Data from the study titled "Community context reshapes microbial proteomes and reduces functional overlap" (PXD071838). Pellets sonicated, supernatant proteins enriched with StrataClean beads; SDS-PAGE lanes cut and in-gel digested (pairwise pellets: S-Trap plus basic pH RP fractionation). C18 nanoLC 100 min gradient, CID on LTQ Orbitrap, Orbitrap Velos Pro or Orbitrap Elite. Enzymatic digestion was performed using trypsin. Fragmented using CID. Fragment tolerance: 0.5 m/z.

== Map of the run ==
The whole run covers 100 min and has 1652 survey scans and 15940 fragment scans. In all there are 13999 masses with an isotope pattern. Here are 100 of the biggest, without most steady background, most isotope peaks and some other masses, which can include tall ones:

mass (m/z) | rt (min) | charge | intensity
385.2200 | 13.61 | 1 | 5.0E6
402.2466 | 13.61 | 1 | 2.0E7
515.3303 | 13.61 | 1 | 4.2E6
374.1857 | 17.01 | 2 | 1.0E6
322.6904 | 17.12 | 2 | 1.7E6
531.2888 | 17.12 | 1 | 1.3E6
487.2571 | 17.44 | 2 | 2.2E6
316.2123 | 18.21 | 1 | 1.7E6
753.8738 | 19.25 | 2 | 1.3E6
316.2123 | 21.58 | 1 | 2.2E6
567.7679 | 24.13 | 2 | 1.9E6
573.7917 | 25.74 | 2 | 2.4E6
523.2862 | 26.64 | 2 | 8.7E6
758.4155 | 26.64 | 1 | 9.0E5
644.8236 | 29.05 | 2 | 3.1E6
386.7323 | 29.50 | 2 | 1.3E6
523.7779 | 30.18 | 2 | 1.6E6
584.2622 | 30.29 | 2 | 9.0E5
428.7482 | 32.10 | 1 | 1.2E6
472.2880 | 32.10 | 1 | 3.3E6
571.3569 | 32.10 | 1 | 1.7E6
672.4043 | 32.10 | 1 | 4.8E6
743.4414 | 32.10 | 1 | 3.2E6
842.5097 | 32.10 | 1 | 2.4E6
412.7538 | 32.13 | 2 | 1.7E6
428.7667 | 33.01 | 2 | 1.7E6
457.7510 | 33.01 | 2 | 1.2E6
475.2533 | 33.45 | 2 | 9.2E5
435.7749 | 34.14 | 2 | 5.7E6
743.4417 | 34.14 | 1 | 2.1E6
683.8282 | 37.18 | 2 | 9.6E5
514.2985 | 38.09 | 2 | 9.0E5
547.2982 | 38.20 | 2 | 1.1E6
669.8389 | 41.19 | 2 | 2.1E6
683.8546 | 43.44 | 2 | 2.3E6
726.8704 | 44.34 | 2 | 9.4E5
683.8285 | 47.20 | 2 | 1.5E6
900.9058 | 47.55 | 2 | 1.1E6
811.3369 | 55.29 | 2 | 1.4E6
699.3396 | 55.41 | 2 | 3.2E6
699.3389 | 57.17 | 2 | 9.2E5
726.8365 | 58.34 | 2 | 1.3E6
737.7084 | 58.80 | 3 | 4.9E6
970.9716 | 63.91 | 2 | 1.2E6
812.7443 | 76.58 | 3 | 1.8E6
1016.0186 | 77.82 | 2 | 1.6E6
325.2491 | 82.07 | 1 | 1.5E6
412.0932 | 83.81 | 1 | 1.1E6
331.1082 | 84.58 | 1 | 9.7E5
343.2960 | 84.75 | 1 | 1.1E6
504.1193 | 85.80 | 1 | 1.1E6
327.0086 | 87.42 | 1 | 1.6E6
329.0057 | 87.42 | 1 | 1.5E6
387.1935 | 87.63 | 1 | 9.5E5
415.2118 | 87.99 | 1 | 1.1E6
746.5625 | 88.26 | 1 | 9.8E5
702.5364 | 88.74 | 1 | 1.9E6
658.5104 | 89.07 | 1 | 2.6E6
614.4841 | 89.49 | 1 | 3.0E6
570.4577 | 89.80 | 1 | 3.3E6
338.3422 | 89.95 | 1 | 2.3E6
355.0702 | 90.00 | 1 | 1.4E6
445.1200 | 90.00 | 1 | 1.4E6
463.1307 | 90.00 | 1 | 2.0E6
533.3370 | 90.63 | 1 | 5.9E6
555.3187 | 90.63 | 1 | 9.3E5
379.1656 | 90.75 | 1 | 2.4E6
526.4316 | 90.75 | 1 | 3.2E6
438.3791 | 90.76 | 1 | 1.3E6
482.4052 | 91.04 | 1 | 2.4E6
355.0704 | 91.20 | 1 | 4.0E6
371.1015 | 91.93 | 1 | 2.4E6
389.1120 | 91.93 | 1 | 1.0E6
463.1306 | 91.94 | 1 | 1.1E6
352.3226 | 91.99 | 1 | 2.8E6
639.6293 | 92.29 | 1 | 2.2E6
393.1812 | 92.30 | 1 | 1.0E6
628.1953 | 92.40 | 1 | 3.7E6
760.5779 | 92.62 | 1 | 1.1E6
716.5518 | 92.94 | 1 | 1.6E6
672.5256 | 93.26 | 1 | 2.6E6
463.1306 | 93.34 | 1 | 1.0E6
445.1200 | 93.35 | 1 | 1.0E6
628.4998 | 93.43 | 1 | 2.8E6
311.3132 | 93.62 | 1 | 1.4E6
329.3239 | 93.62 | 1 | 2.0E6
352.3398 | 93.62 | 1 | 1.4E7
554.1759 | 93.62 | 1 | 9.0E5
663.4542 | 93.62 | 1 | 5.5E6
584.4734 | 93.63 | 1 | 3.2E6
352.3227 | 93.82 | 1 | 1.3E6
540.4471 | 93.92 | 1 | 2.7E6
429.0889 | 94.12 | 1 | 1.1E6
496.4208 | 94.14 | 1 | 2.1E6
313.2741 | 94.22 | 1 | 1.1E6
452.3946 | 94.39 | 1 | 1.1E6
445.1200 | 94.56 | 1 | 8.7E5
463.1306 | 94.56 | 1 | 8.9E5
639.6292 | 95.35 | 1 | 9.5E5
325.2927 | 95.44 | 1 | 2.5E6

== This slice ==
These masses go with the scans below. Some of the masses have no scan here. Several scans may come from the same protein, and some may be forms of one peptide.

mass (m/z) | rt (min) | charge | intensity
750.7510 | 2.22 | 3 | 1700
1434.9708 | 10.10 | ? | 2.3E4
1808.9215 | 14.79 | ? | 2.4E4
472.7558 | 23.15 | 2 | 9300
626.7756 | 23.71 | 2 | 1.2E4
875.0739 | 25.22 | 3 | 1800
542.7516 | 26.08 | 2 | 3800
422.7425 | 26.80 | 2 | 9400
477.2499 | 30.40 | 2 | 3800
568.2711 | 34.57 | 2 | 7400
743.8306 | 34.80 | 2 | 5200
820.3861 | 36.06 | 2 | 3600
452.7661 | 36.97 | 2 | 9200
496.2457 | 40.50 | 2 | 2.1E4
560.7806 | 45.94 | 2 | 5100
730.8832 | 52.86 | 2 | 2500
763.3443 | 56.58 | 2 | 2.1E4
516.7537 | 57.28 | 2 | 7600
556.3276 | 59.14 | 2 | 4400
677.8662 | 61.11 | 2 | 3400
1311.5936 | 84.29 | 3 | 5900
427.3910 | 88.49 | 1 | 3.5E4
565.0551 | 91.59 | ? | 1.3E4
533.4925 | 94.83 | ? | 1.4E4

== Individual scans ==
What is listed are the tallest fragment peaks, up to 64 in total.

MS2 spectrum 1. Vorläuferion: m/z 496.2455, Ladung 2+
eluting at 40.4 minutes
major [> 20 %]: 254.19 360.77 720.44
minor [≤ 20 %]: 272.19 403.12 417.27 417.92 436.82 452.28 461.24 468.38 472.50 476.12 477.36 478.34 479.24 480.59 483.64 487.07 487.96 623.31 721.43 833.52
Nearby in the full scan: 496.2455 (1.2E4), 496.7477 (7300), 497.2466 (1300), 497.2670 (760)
Annotation: 476.12 y4, 623.31 y5 +F, 720.44 y6 +P, 360.77 y6(2+), 833.52 y7 +I, 417.27 y7(2+), 254.19 b3-H2O, 487.07 precursor-H2O(2+), 721.43 y6 iso1
ID: ASIPFDADR
Confidence: 99%
Source protein: 3-oxoacyl-[acyl-carrier-protein] synthase 2 (SAMN02745229_03178, A0A1M6BL05, Butyrivibrio fibrisolvens)

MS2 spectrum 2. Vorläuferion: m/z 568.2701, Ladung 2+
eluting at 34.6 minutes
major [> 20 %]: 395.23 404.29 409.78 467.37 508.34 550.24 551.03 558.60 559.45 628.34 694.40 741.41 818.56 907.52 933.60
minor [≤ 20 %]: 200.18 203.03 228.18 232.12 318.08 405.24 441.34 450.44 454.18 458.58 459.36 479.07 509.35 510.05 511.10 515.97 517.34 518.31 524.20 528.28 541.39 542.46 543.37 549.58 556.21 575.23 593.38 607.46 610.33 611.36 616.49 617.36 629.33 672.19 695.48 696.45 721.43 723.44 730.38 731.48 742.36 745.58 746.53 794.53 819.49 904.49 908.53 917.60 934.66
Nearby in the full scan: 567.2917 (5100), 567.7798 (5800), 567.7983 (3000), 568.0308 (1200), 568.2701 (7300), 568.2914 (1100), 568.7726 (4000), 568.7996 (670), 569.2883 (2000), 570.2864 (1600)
Annotation: 232.12 y2 +GR, 395.23 y3 +Y, 508.34 y4 +I, 607.46 y5 +V, 721.43 y6 +N, 818.56 y7 +P, 409.78 y7(2+), 933.60 y8 +D, 467.37 y8(2+), 203.03 b2 +SD, 318.08 b3 +D, 628.34 b6 +PNV, 741.41 b7 +I, 904.49 b8 +Y, 610.33 b6-H2O, 723.44 b7-H2O, 509.35 y4 iso1, 629.33 b6 iso1, 742.36 b7 iso1, 819.49 y7 iso1, 934.66 y8 iso1
ID: SDDPNVIYGR
Confidence: 95%
Source protein: DNA polymerase III PolC-type (polC, A0A1M6CCU0, Butyrivibrio fibrisolvens)

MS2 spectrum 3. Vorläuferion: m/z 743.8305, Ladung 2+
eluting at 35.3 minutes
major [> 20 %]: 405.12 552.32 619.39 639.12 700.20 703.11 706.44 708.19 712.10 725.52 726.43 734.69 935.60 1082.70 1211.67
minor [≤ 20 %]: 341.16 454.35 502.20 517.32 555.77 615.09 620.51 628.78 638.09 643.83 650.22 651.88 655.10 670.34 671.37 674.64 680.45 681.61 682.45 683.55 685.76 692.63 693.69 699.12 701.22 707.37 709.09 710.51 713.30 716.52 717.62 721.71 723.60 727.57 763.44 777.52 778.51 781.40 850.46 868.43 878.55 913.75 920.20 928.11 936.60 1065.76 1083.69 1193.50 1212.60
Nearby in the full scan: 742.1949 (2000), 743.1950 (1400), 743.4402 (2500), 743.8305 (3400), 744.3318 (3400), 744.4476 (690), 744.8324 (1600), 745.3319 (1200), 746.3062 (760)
Annotation: 619.39 y5, 706.44 y6 +S, 777.52 y7 +A, 878.55 y8 +T, 935.60 y9 +G, 1082.70 y10 +F, 1211.67 y11 +E, 405.12 b3 +M[+15.9949]QE, 552.32 b4 +F, 710.51 b6 +GT, 781.40 b7 +A, 868.43 b8 +S, 763.44 b7-H2O, 850.46 b8-H2O, 734.69 precursor-H2O(2+), 620.51 y5 iso1, 707.37 y6 iso1, 936.60 y9 iso1, 1083.69 y10 iso1, 1212.60 y11 iso1
ID: M[+15.9949]QEFGTASPDM[+15.9949]IK
Confidence: 99%
Source protein: DNA polymerase III PolC-type (polC, A0A1M6CCU0, Butyrivibrio fibrisolvens)

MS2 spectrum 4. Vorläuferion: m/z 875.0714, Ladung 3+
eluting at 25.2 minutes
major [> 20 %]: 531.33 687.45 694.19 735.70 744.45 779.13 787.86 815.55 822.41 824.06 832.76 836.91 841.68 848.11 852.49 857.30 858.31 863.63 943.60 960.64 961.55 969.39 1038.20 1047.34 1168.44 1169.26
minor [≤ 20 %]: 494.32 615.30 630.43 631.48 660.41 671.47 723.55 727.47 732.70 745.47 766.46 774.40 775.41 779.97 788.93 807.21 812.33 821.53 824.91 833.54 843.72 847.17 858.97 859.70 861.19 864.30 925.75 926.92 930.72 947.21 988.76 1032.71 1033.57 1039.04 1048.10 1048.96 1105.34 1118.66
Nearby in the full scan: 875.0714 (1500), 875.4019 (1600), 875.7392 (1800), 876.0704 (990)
Annotation: 531.33 y4, 630.43 y5 +V, 687.45 y6 +G, 774.40 y7 +S, 960.64 y9 +GE, 1118.66 y11 +SA, 832.76 b19(2+), 861.19 b20(2+) +G, 925.75 b21(2+) +E, 1047.34 b24(2+) +SGV, 1168.44 b26(2+) +NQ, 744.45 b17-H2O(2+), 1038.20 b24-H2O(2+), 961.55 y9 iso1
ID: AAEAATAAM[+15.9949]AADKGGTTSAGESGVNQNR
Confidence: 90%
Source protein: DNA polymerase III PolC-type (polC, A0A1M6CCU0, Butyrivibrio fibrisolvens)

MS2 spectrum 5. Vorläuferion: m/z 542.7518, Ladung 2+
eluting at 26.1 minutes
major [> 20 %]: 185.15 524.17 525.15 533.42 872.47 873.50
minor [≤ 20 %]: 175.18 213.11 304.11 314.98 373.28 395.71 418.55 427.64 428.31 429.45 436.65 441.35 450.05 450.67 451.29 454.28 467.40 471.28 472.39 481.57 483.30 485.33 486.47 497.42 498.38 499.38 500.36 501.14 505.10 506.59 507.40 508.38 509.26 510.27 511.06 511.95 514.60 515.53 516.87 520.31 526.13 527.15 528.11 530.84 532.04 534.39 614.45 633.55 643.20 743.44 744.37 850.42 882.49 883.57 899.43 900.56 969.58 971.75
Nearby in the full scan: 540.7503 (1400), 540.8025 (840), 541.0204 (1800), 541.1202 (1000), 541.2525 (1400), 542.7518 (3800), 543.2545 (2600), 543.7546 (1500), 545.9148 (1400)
Annotation: 175.18 y1 +R, 467.40 y3 +YE, 614.45 y4 +M[+15.9949], 743.44 y5 +E, 872.47 y6 +E, 436.65 y6(2+), 486.47 y7(2+) +V, 213.11 b2 +LV, 471.28 b4 +EE, 185.15 a2, 882.49 a7, 533.42 precursor-H2O(2+), 744.37 y5 iso1, 873.50 y6 iso1
ID: LVEEM[+15.9949]YER
Confidence: 99%
Source protein: DNA polymerase III PolC-type (polC, A0A1M6CCU0, Butyrivibrio fibrisolvens)

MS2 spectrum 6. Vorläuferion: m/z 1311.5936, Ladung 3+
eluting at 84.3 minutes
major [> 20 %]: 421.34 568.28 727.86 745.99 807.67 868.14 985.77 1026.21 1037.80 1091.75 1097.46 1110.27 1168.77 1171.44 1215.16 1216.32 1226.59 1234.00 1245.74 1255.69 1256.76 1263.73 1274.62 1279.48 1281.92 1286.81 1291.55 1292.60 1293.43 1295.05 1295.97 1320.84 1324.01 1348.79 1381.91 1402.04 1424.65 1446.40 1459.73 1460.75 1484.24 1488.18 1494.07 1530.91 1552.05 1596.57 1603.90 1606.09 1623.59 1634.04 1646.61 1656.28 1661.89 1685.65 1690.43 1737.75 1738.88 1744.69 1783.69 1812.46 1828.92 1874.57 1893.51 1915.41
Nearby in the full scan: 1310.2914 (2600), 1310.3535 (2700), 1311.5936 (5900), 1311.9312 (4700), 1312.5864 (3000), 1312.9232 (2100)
Annotation: 421.34 b7(2+), 1255.69 b11, 985.77 b18(2+), 1293.43 b23(2+), 1402.04 b25(2+) +FA
ID: IEKIEIDDDALDLGNADEDELEEFAEDVESLFSGF at M+1
Confidence: 45%
Other candidates: IEKIEIDDDALDLGN[+0.9840]ADEDELEEFAEDVESLFSGF [15%]; none of these [40%]
Deamidation and a 13C precursor both add about 1 Da.
Source protein: Uncharacterized protein (SAMN02745229_04003, A0A1M6G0C2, Butyrivibrio fibrisolvens), if the peptide is right

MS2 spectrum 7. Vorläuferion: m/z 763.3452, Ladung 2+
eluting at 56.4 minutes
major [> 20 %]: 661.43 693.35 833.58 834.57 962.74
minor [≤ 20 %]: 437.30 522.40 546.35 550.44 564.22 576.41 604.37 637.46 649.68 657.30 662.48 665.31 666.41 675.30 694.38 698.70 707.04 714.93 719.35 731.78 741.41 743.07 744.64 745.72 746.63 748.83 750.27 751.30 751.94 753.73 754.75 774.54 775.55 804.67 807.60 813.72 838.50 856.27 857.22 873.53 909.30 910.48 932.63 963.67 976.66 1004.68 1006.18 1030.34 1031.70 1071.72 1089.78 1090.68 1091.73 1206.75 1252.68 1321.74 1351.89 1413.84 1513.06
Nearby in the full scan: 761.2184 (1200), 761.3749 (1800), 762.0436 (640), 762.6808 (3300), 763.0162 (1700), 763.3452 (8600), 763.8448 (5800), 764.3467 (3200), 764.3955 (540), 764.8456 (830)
Annotation: 437.30 y3 +YVR, 550.44 y4 +L, 833.58 y7 +PAD, 962.74 y8 +E, 1091.73 y9 +E, 1206.75 y10 +D, 1321.74 y11 +D, 661.43 y11(2+), 564.22 b5, 693.35 b6 +E, 1089.78 b10, 1252.68 b11 +Y, 675.30 b6-H2O, 546.35 b5-H2O or y9(2+), 754.75 precursor-H2O(2+), 694.38 b6 iso1, 834.57 y7 iso1, 963.67 y8 iso1, 1090.68 b10 iso1
ID: GFDDEEPADLYVR
Confidence: 99%
Source protein: DNA polymerase III PolC-type (polC, A0A1M6CCU0, Butyrivibrio fibrisolvens)

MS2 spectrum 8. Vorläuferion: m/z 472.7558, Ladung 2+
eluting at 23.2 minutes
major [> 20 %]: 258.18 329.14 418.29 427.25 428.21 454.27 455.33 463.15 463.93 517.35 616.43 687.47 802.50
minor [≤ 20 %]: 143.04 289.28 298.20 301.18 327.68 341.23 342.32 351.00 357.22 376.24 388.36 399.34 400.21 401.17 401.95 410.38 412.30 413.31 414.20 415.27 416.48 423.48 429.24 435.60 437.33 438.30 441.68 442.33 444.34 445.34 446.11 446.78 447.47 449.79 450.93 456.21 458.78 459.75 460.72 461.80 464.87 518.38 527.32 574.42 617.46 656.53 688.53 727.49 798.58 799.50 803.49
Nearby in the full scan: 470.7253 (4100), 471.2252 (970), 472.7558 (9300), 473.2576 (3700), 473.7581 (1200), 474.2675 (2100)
Annotation: 289.28 y3 +AAK, 418.29 y4 +E, 517.35 y5 +V, 616.43 y6 +V, 687.47 y7 +A, 802.50 y8 +D, 401.95 y8(2+), 437.33 y9(2+) +A, 143.04 b2 +AA, 258.18 b3 +D, 329.14 b4 +A, 428.21 b5 +V, 527.32 b6 +V, 656.53 b7 +E, 727.49 b8 +A, 798.58 b9 +A, 301.18 a4, 400.21 y4-H2O or a5, 463.93 precursor-H2O(2+), 429.24 b5 iso1, 518.38 y5 iso1, 617.46 y6 iso1, 688.53 y7 iso1, 799.50 b9 iso1, 803.49 y8 iso1
ID: AADAVVEAAK
Confidence: 99%
Source protein: DNA polymerase III PolC-type (polC, A0A1M6CCU0, Butyrivibrio fibrisolvens)

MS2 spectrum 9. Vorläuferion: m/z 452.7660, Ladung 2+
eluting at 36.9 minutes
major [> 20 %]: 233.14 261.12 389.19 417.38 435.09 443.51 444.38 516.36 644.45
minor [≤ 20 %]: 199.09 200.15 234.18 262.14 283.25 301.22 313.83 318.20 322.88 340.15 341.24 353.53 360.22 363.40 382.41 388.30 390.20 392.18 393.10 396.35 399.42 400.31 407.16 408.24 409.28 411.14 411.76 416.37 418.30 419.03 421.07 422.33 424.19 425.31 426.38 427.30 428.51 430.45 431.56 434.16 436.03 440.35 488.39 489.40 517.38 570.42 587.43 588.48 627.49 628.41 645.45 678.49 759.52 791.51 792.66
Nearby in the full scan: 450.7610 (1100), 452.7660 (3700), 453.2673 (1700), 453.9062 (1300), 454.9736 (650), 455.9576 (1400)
Annotation: 318.20 y3 +GNK, 417.38 y4 +V, 516.36 y5 +V, 644.45 y6 +Q, 791.51 y7 +F, 396.35 y7(2+), 389.19 b3 +LFQ, 488.39 b4 +V, 587.43 b5 +V, 301.22 y3-NH3, 400.31 y4-NH3, 570.42 b5-NH3, 233.14 a2, 261.12 y2 or b2, 627.49 b6-NH3 or y6-NH3, 390.20 b3 iso1, 418.30 y4 iso1, 489.40 b4 iso1, 517.38 y5 iso1, 588.48 b5 iso1, 645.45 y6 iso1, 792.66 y7 iso1
ID: LFQVVGNK
Confidence: 99%
Source protein: DNA polymerase III PolC-type (polC, A0A1M6CCU0, Butyrivibrio fibrisolvens)

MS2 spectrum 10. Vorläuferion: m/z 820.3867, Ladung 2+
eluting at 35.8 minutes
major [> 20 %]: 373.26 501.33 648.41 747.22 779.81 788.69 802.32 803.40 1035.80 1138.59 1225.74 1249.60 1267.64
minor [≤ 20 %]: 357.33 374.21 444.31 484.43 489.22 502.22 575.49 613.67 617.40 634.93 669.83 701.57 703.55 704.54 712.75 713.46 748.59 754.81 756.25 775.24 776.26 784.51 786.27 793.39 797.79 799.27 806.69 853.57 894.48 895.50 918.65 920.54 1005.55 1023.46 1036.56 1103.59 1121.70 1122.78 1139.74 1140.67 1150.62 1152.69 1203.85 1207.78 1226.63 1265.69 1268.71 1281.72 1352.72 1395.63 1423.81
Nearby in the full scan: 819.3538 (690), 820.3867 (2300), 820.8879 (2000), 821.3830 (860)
Annotation: 373.26 y3 +PTR, 444.31 y4 +A, 501.33 y5 +G, 648.41 y6 +M[+15.9949], 894.48 y8 +M[+15.9949]V, 1023.46 y9 +E, 1138.59 y10 +D, 1225.74 y11 +S, 713.46 y13(2+) +SI, 617.40 b6, 1267.64 b12, 1005.55 y9-H2O, 484.43 b5-H2O, 1249.60 b12-H2O, 374.21 y3 iso1, 502.22 y5 iso1, 895.50 y8 iso1, 1139.74 y10 iso1, 1226.63 y11 iso1, 1268.71 b12 iso1
ID: LTSISDEM[+15.9949]VM[+15.9949]GAPTR
Confidence: 99%
Source protein: DNA polymerase III PolC-type (polC, A0A1M6CCU0, Butyrivibrio fibrisolvens)

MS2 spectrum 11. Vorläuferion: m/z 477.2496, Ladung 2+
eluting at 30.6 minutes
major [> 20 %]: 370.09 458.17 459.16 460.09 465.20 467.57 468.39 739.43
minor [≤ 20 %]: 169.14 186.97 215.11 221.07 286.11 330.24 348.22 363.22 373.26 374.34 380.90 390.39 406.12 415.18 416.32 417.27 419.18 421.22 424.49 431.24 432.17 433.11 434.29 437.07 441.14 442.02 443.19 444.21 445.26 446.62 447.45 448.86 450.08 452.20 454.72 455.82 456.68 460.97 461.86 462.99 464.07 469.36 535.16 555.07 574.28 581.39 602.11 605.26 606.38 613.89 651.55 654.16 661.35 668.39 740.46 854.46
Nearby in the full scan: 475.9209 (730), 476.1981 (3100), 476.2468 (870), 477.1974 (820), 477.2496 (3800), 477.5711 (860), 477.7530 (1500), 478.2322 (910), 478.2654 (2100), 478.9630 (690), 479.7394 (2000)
Annotation: 581.39 y5, 668.39 y6 +S, 739.43 y7 +A, 854.46 y8 +D, 215.11 b2 +VD, 286.11 b3 +A, 373.26 b4 +S, 363.22 y3-H2O, 740.46 y7 iso1
ID: VDASLSYAK
Confidence: 99%
Source protein: Uncharacterized protein (SAMN02745229_04003, A0A1M6G0C2, Butyrivibrio fibrisolvens)

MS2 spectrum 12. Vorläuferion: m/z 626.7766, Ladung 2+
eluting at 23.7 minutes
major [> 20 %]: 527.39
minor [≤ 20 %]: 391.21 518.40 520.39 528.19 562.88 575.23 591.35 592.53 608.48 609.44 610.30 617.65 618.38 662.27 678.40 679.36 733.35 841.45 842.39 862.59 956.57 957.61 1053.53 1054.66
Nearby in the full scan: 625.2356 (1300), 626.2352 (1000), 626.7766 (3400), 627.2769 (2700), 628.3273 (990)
Annotation: 391.21 y3 +SER, 520.39 y4 +E, 591.35 y5 +A, 678.40 y6 +S, 841.45 y7 +Y, 1053.53 y9 +PD, 527.39 y9(2+), 562.88 y10(2+) +A, 575.23 b6, 733.35 b8 +SA, 518.40 y9-H2O(2+), 592.53 y5 iso1, 679.36 y6 iso1, 842.39 y7 iso1, 1054.66 y9 iso1
ID: AGAPDYSAESER
Confidence: 99%
Source protein: DNA polymerase III PolC-type (polC, A0A1M6CCU0, Butyrivibrio fibrisolvens)

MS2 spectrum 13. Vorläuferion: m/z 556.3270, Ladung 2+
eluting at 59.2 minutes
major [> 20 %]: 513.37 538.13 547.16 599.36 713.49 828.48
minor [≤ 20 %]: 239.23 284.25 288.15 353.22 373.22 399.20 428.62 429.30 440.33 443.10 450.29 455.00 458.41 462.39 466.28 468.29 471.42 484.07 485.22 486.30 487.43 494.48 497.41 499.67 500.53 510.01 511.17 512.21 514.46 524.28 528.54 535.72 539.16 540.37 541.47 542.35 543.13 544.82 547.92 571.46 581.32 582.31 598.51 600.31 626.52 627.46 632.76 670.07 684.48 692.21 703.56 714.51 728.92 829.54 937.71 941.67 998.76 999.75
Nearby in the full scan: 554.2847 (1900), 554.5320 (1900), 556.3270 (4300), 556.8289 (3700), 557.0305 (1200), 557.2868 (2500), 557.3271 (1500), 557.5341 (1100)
Annotation: 288.15 y2 +IR, 513.37 y4 +PQ, 626.52 y5 +L, 713.49 y6 +S, 828.48 y7 +D, 941.67 y8 +I, 471.42 y8(2+), 284.25 b3 +IGI, 399.20 b4 +D, 486.30 b5 +S, 599.36 b6 +L, 937.71 b9 +PQI, 468.29 b5-H2O, 581.32 b6-H2O, 547.16 precursor-H2O(2+), 487.43 b5 iso1, 514.46 y4 iso1, 582.31 b6-H2O iso1, 600.31 b6 iso1, 627.46 y5 iso1, 714.51 y6 iso1, 829.54 y7 iso1
ID: IGIDSLPQIR
Confidence: 99%
Source protein: Glutamine synthetase (SAMN02745229_04102, A0A1M6GJZ8, Butyrivibrio fibrisolvens)

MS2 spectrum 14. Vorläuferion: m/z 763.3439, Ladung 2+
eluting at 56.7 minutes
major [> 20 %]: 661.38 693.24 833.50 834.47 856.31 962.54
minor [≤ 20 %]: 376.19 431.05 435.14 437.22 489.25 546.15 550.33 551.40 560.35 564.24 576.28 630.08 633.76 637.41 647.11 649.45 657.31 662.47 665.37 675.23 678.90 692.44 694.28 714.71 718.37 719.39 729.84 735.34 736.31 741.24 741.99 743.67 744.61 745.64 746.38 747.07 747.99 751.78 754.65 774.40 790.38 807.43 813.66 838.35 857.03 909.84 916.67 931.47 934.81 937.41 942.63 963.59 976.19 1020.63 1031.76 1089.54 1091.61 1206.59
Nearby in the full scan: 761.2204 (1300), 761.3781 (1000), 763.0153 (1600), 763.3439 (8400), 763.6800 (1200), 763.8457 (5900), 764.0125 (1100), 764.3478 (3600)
Same precursor as scan 7 and at about the same time. Shared peaks include scan 7's b10, y3, y4, y7, y8, y9, y10 and y11(2+).
Annotation: 437.22 y3 +YVR, 550.33 y4 +L, 665.37 y5 +D, 833.50 y7 +PA, 962.54 y8 +E, 1091.61 y9 +E, 1206.59 y10 +D, 661.38 y11(2+) +D, 435.14 b4, 564.24 b5 +E, 693.24 b6 +E, 790.38 b7 +P, 1089.54 b10 +ADL, 718.37 y6-H2O, 719.39 y6-NH3, 546.15 b5-H2O, 675.23 b6-H2O, 551.40 y4 iso1, 694.28 b6 iso1, 834.47 y7 iso1, 963.59 y8 iso1
ID: GFDDEEPADLYVR
Confidence: 99%
Source protein: DNA polymerase III PolC-type (polC, A0A1M6CCU0, Butyrivibrio fibrisolvens)

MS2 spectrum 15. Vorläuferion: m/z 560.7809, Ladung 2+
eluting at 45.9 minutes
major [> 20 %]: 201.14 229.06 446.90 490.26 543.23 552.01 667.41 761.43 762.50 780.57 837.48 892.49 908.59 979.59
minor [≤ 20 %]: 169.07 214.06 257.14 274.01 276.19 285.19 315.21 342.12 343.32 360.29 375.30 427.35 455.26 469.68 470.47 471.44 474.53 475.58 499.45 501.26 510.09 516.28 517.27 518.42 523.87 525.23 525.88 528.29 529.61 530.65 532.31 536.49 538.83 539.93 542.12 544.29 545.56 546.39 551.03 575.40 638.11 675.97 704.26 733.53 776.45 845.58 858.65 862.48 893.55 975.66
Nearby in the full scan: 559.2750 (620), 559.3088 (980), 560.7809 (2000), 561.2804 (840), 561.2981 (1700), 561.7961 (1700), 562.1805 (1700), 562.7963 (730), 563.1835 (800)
Annotation: 276.19 y2 +EK, 375.30 y3 +V, 575.40 y5 +TV, 761.43 y7 +GE, 892.49 y8 +M, 446.90 y8(2+), 229.06 b2 +DL, 360.29 b3 +M, 845.58 b8, 342.12 b3-H2O, 528.29 b5-H2O, 201.14 a2, 552.01 precursor-H2O(2+), 762.50 y7 iso1, 893.55 y8 iso1
ID: DLMGETVVEK
Confidence: 99%
Source protein: DNA polymerase III PolC-type (polC, A0A1M6CCU0, Butyrivibrio fibrisolvens)

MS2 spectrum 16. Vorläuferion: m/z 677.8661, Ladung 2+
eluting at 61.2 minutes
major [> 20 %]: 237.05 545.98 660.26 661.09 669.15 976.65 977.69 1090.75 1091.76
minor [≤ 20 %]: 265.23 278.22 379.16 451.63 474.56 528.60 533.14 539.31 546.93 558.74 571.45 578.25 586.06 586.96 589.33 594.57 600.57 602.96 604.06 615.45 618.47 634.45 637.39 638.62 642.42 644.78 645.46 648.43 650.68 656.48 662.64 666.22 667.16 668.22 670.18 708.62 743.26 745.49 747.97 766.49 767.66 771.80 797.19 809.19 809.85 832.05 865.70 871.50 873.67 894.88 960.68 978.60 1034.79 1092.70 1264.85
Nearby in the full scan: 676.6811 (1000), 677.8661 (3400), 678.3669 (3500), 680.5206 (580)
Annotation: 474.56 y4, 637.39 y5 +Y, 766.49 y6 +E, 976.65 y8 +PI, 1090.75 y9 +N, 545.98 y9(2+), 265.23 b2 +TY, 379.16 b3 +N, 589.33 b5 +PI, 571.45 b5-H2O, 237.05 a2, 669.15 precursor-H2O(2+), 767.66 y6 iso1, 977.69 y8 iso1, 1091.76 y9 iso1
ID: TYNPIEYTLLK
Confidence: 98%
Source protein: DNA polymerase III PolC-type (polC, A0A1M6CCU0, Butyrivibrio fibrisolvens)

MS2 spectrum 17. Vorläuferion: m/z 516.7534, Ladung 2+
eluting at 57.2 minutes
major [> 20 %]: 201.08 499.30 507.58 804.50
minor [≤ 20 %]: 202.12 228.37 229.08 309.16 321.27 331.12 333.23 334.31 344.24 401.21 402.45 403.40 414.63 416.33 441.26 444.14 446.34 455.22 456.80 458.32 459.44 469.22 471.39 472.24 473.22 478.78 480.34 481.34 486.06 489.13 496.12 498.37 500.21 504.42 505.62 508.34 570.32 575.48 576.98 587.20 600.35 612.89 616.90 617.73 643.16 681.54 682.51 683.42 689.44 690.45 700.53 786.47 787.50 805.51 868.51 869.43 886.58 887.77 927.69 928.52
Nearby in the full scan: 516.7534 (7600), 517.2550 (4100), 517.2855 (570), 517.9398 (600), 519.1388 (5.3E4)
Annotation: 333.23 y2 +WK, 446.34 y3 +L, 575.48 y4 +E, 689.44 y5 +N, 804.50 y6 +D, 229.08 b2 +DL, 344.24 b3 +D, 458.32 b4 +N, 587.20 b5 +E, 700.53 b6 +L, 886.58 b7 +W, 787.50 y6-NH3, 441.26 b4-NH3, 570.32 b5-NH3, 682.51 b6-H2O, 683.42 b6-NH3, 868.51 b7-H2O, 869.43 b7-NH3, 201.08 a2, 507.58 precursor-H2O(2+), 690.45 y5 iso1, 805.51 y6 iso1, 887.77 b7 iso1
ID: DLDNELWK
Confidence: 99%
Source protein: Glutamine synthetase (SAMN02745229_04102, A0A1M6GJZ8, Butyrivibrio fibrisolvens)

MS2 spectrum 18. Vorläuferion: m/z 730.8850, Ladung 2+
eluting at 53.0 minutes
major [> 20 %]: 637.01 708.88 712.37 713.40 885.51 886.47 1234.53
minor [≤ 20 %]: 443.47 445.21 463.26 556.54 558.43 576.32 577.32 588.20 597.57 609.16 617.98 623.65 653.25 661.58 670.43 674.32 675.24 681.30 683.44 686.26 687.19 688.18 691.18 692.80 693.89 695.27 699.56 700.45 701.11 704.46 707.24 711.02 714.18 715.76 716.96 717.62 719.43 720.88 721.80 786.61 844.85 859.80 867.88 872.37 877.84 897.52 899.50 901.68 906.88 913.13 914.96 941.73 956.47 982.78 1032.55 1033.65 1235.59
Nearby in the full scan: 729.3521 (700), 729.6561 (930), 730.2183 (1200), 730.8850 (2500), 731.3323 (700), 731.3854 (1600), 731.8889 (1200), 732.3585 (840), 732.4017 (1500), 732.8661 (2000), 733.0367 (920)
Annotation: no assignments
ID: unknown

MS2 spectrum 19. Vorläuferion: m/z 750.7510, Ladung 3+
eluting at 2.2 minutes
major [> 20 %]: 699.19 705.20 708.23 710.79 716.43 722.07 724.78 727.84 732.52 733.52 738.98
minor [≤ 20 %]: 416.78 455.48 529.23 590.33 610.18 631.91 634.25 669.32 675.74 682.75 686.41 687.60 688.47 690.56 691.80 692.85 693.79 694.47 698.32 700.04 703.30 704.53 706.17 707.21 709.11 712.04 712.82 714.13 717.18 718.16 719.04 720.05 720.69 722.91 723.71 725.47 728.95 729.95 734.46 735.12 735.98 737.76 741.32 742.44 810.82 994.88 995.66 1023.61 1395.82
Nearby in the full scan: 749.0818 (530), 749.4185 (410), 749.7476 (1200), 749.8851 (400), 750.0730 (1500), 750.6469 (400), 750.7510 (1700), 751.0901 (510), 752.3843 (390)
Annotation: no assignments
ID: no peptide assigned

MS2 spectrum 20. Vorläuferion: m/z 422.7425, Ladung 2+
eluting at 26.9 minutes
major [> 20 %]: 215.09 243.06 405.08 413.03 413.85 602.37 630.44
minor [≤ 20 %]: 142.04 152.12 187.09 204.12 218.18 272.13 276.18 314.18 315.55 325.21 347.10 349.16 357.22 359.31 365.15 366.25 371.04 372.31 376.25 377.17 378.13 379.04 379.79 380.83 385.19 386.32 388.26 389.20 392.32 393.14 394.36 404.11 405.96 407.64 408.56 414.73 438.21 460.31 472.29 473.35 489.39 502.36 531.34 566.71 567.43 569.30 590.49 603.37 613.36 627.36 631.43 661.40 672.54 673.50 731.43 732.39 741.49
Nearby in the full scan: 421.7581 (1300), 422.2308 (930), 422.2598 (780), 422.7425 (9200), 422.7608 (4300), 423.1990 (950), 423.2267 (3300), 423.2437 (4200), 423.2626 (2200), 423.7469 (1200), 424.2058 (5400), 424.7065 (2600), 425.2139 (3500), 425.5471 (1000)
Annotation: 218.18 y2 +AK, 460.31 y4 +LE, 531.34 y5 +A, 602.37 y6 +A, 731.43 y7 +E, 243.06 b2 +LE, 314.18 b3 +A, 385.19 b4 +A, 627.36 b6 +LE, 215.09 a2, 413.85 precursor-H2O(2+), 386.32 b4 iso1, 603.37 y6 iso1, 732.39 y7 iso1
ID: LEAALEAK
Confidence: 99%
Source protein: DNA polymerase III PolC-type (polC, A0A1M6CCU0, Butyrivibrio fibrisolvens)

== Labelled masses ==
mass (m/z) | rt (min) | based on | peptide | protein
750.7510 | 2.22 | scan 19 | unknown | -
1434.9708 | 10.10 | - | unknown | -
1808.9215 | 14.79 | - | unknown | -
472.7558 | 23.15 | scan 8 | AADAVVEAAK | polC
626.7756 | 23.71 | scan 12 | AGAPDYSAESER | polC
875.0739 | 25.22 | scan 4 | AAEAATAAM[+15.9949]AADKGGTTSAGESGVNQNR | polC
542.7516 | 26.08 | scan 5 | LVEEM[+15.9949]YER | polC
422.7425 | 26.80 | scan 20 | LEAALEAK | polC
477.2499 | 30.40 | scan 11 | VDASLSYAK | Uncharacterized protein (A0A1M6G0C2)
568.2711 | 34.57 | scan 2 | SDDPNVIYGR | polC
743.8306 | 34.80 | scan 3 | M[+15.9949]QEFGTASPDM[+15.9949]IK | polC
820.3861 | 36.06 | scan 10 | LTSISDEM[+15.9949]VM[+15.9949]GAPTR | polC
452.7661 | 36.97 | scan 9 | LFQVVGNK | polC
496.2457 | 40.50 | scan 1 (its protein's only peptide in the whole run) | ASIPFDADR | 3-oxoacyl-[acyl-carrier-protein] synthase 2 (A0A1M6BL05) (rests on one peptide)
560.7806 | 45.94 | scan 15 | DLMGETVVEK | polC
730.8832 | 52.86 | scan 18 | unknown | -
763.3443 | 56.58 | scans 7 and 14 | GFDDEEPADLYVR | polC
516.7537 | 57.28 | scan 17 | DLDNELWK | Glutamine synthetase (A0A1M6GJZ8)
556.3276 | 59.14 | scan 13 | IGIDSLPQIR | Glutamine synthetase (A0A1M6GJZ8)
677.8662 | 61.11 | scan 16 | TYNPIEYTLLK | polC
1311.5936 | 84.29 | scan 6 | IEKIEIDDDALDLGNADEDELEEFAEDVESLFSGF at M+1 (only a guess) | Uncharacterized protein (A0A1M6G0C2), if the peptide is right
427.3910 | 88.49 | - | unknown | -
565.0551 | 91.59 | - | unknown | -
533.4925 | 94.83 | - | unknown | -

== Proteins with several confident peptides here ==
- Scans 2, 3, 4, 5, 7, 8, 9, 10, 12, 14, 15, 16 and 20: 12 peptides of DNA polymerase III PolC-type (polC, A0A1M6CCU0, Butyrivibrio fibrisolvens). These scans cover residues 20-29, 104-114, 174-185, 190-197, 262-289, 313-322, 597-611, 719-731, 884-896, 1475-1482, 1498-1505 and 1520-1529 of its 1575 residues.
- Scans 13 and 17: 2 peptides of Glutamine synthetase (SAMN02745229_04102, A0A1M6GJZ8, Butyrivibrio fibrisolvens). These scans cover residues 249-256 and 421-430 of its 695 residues.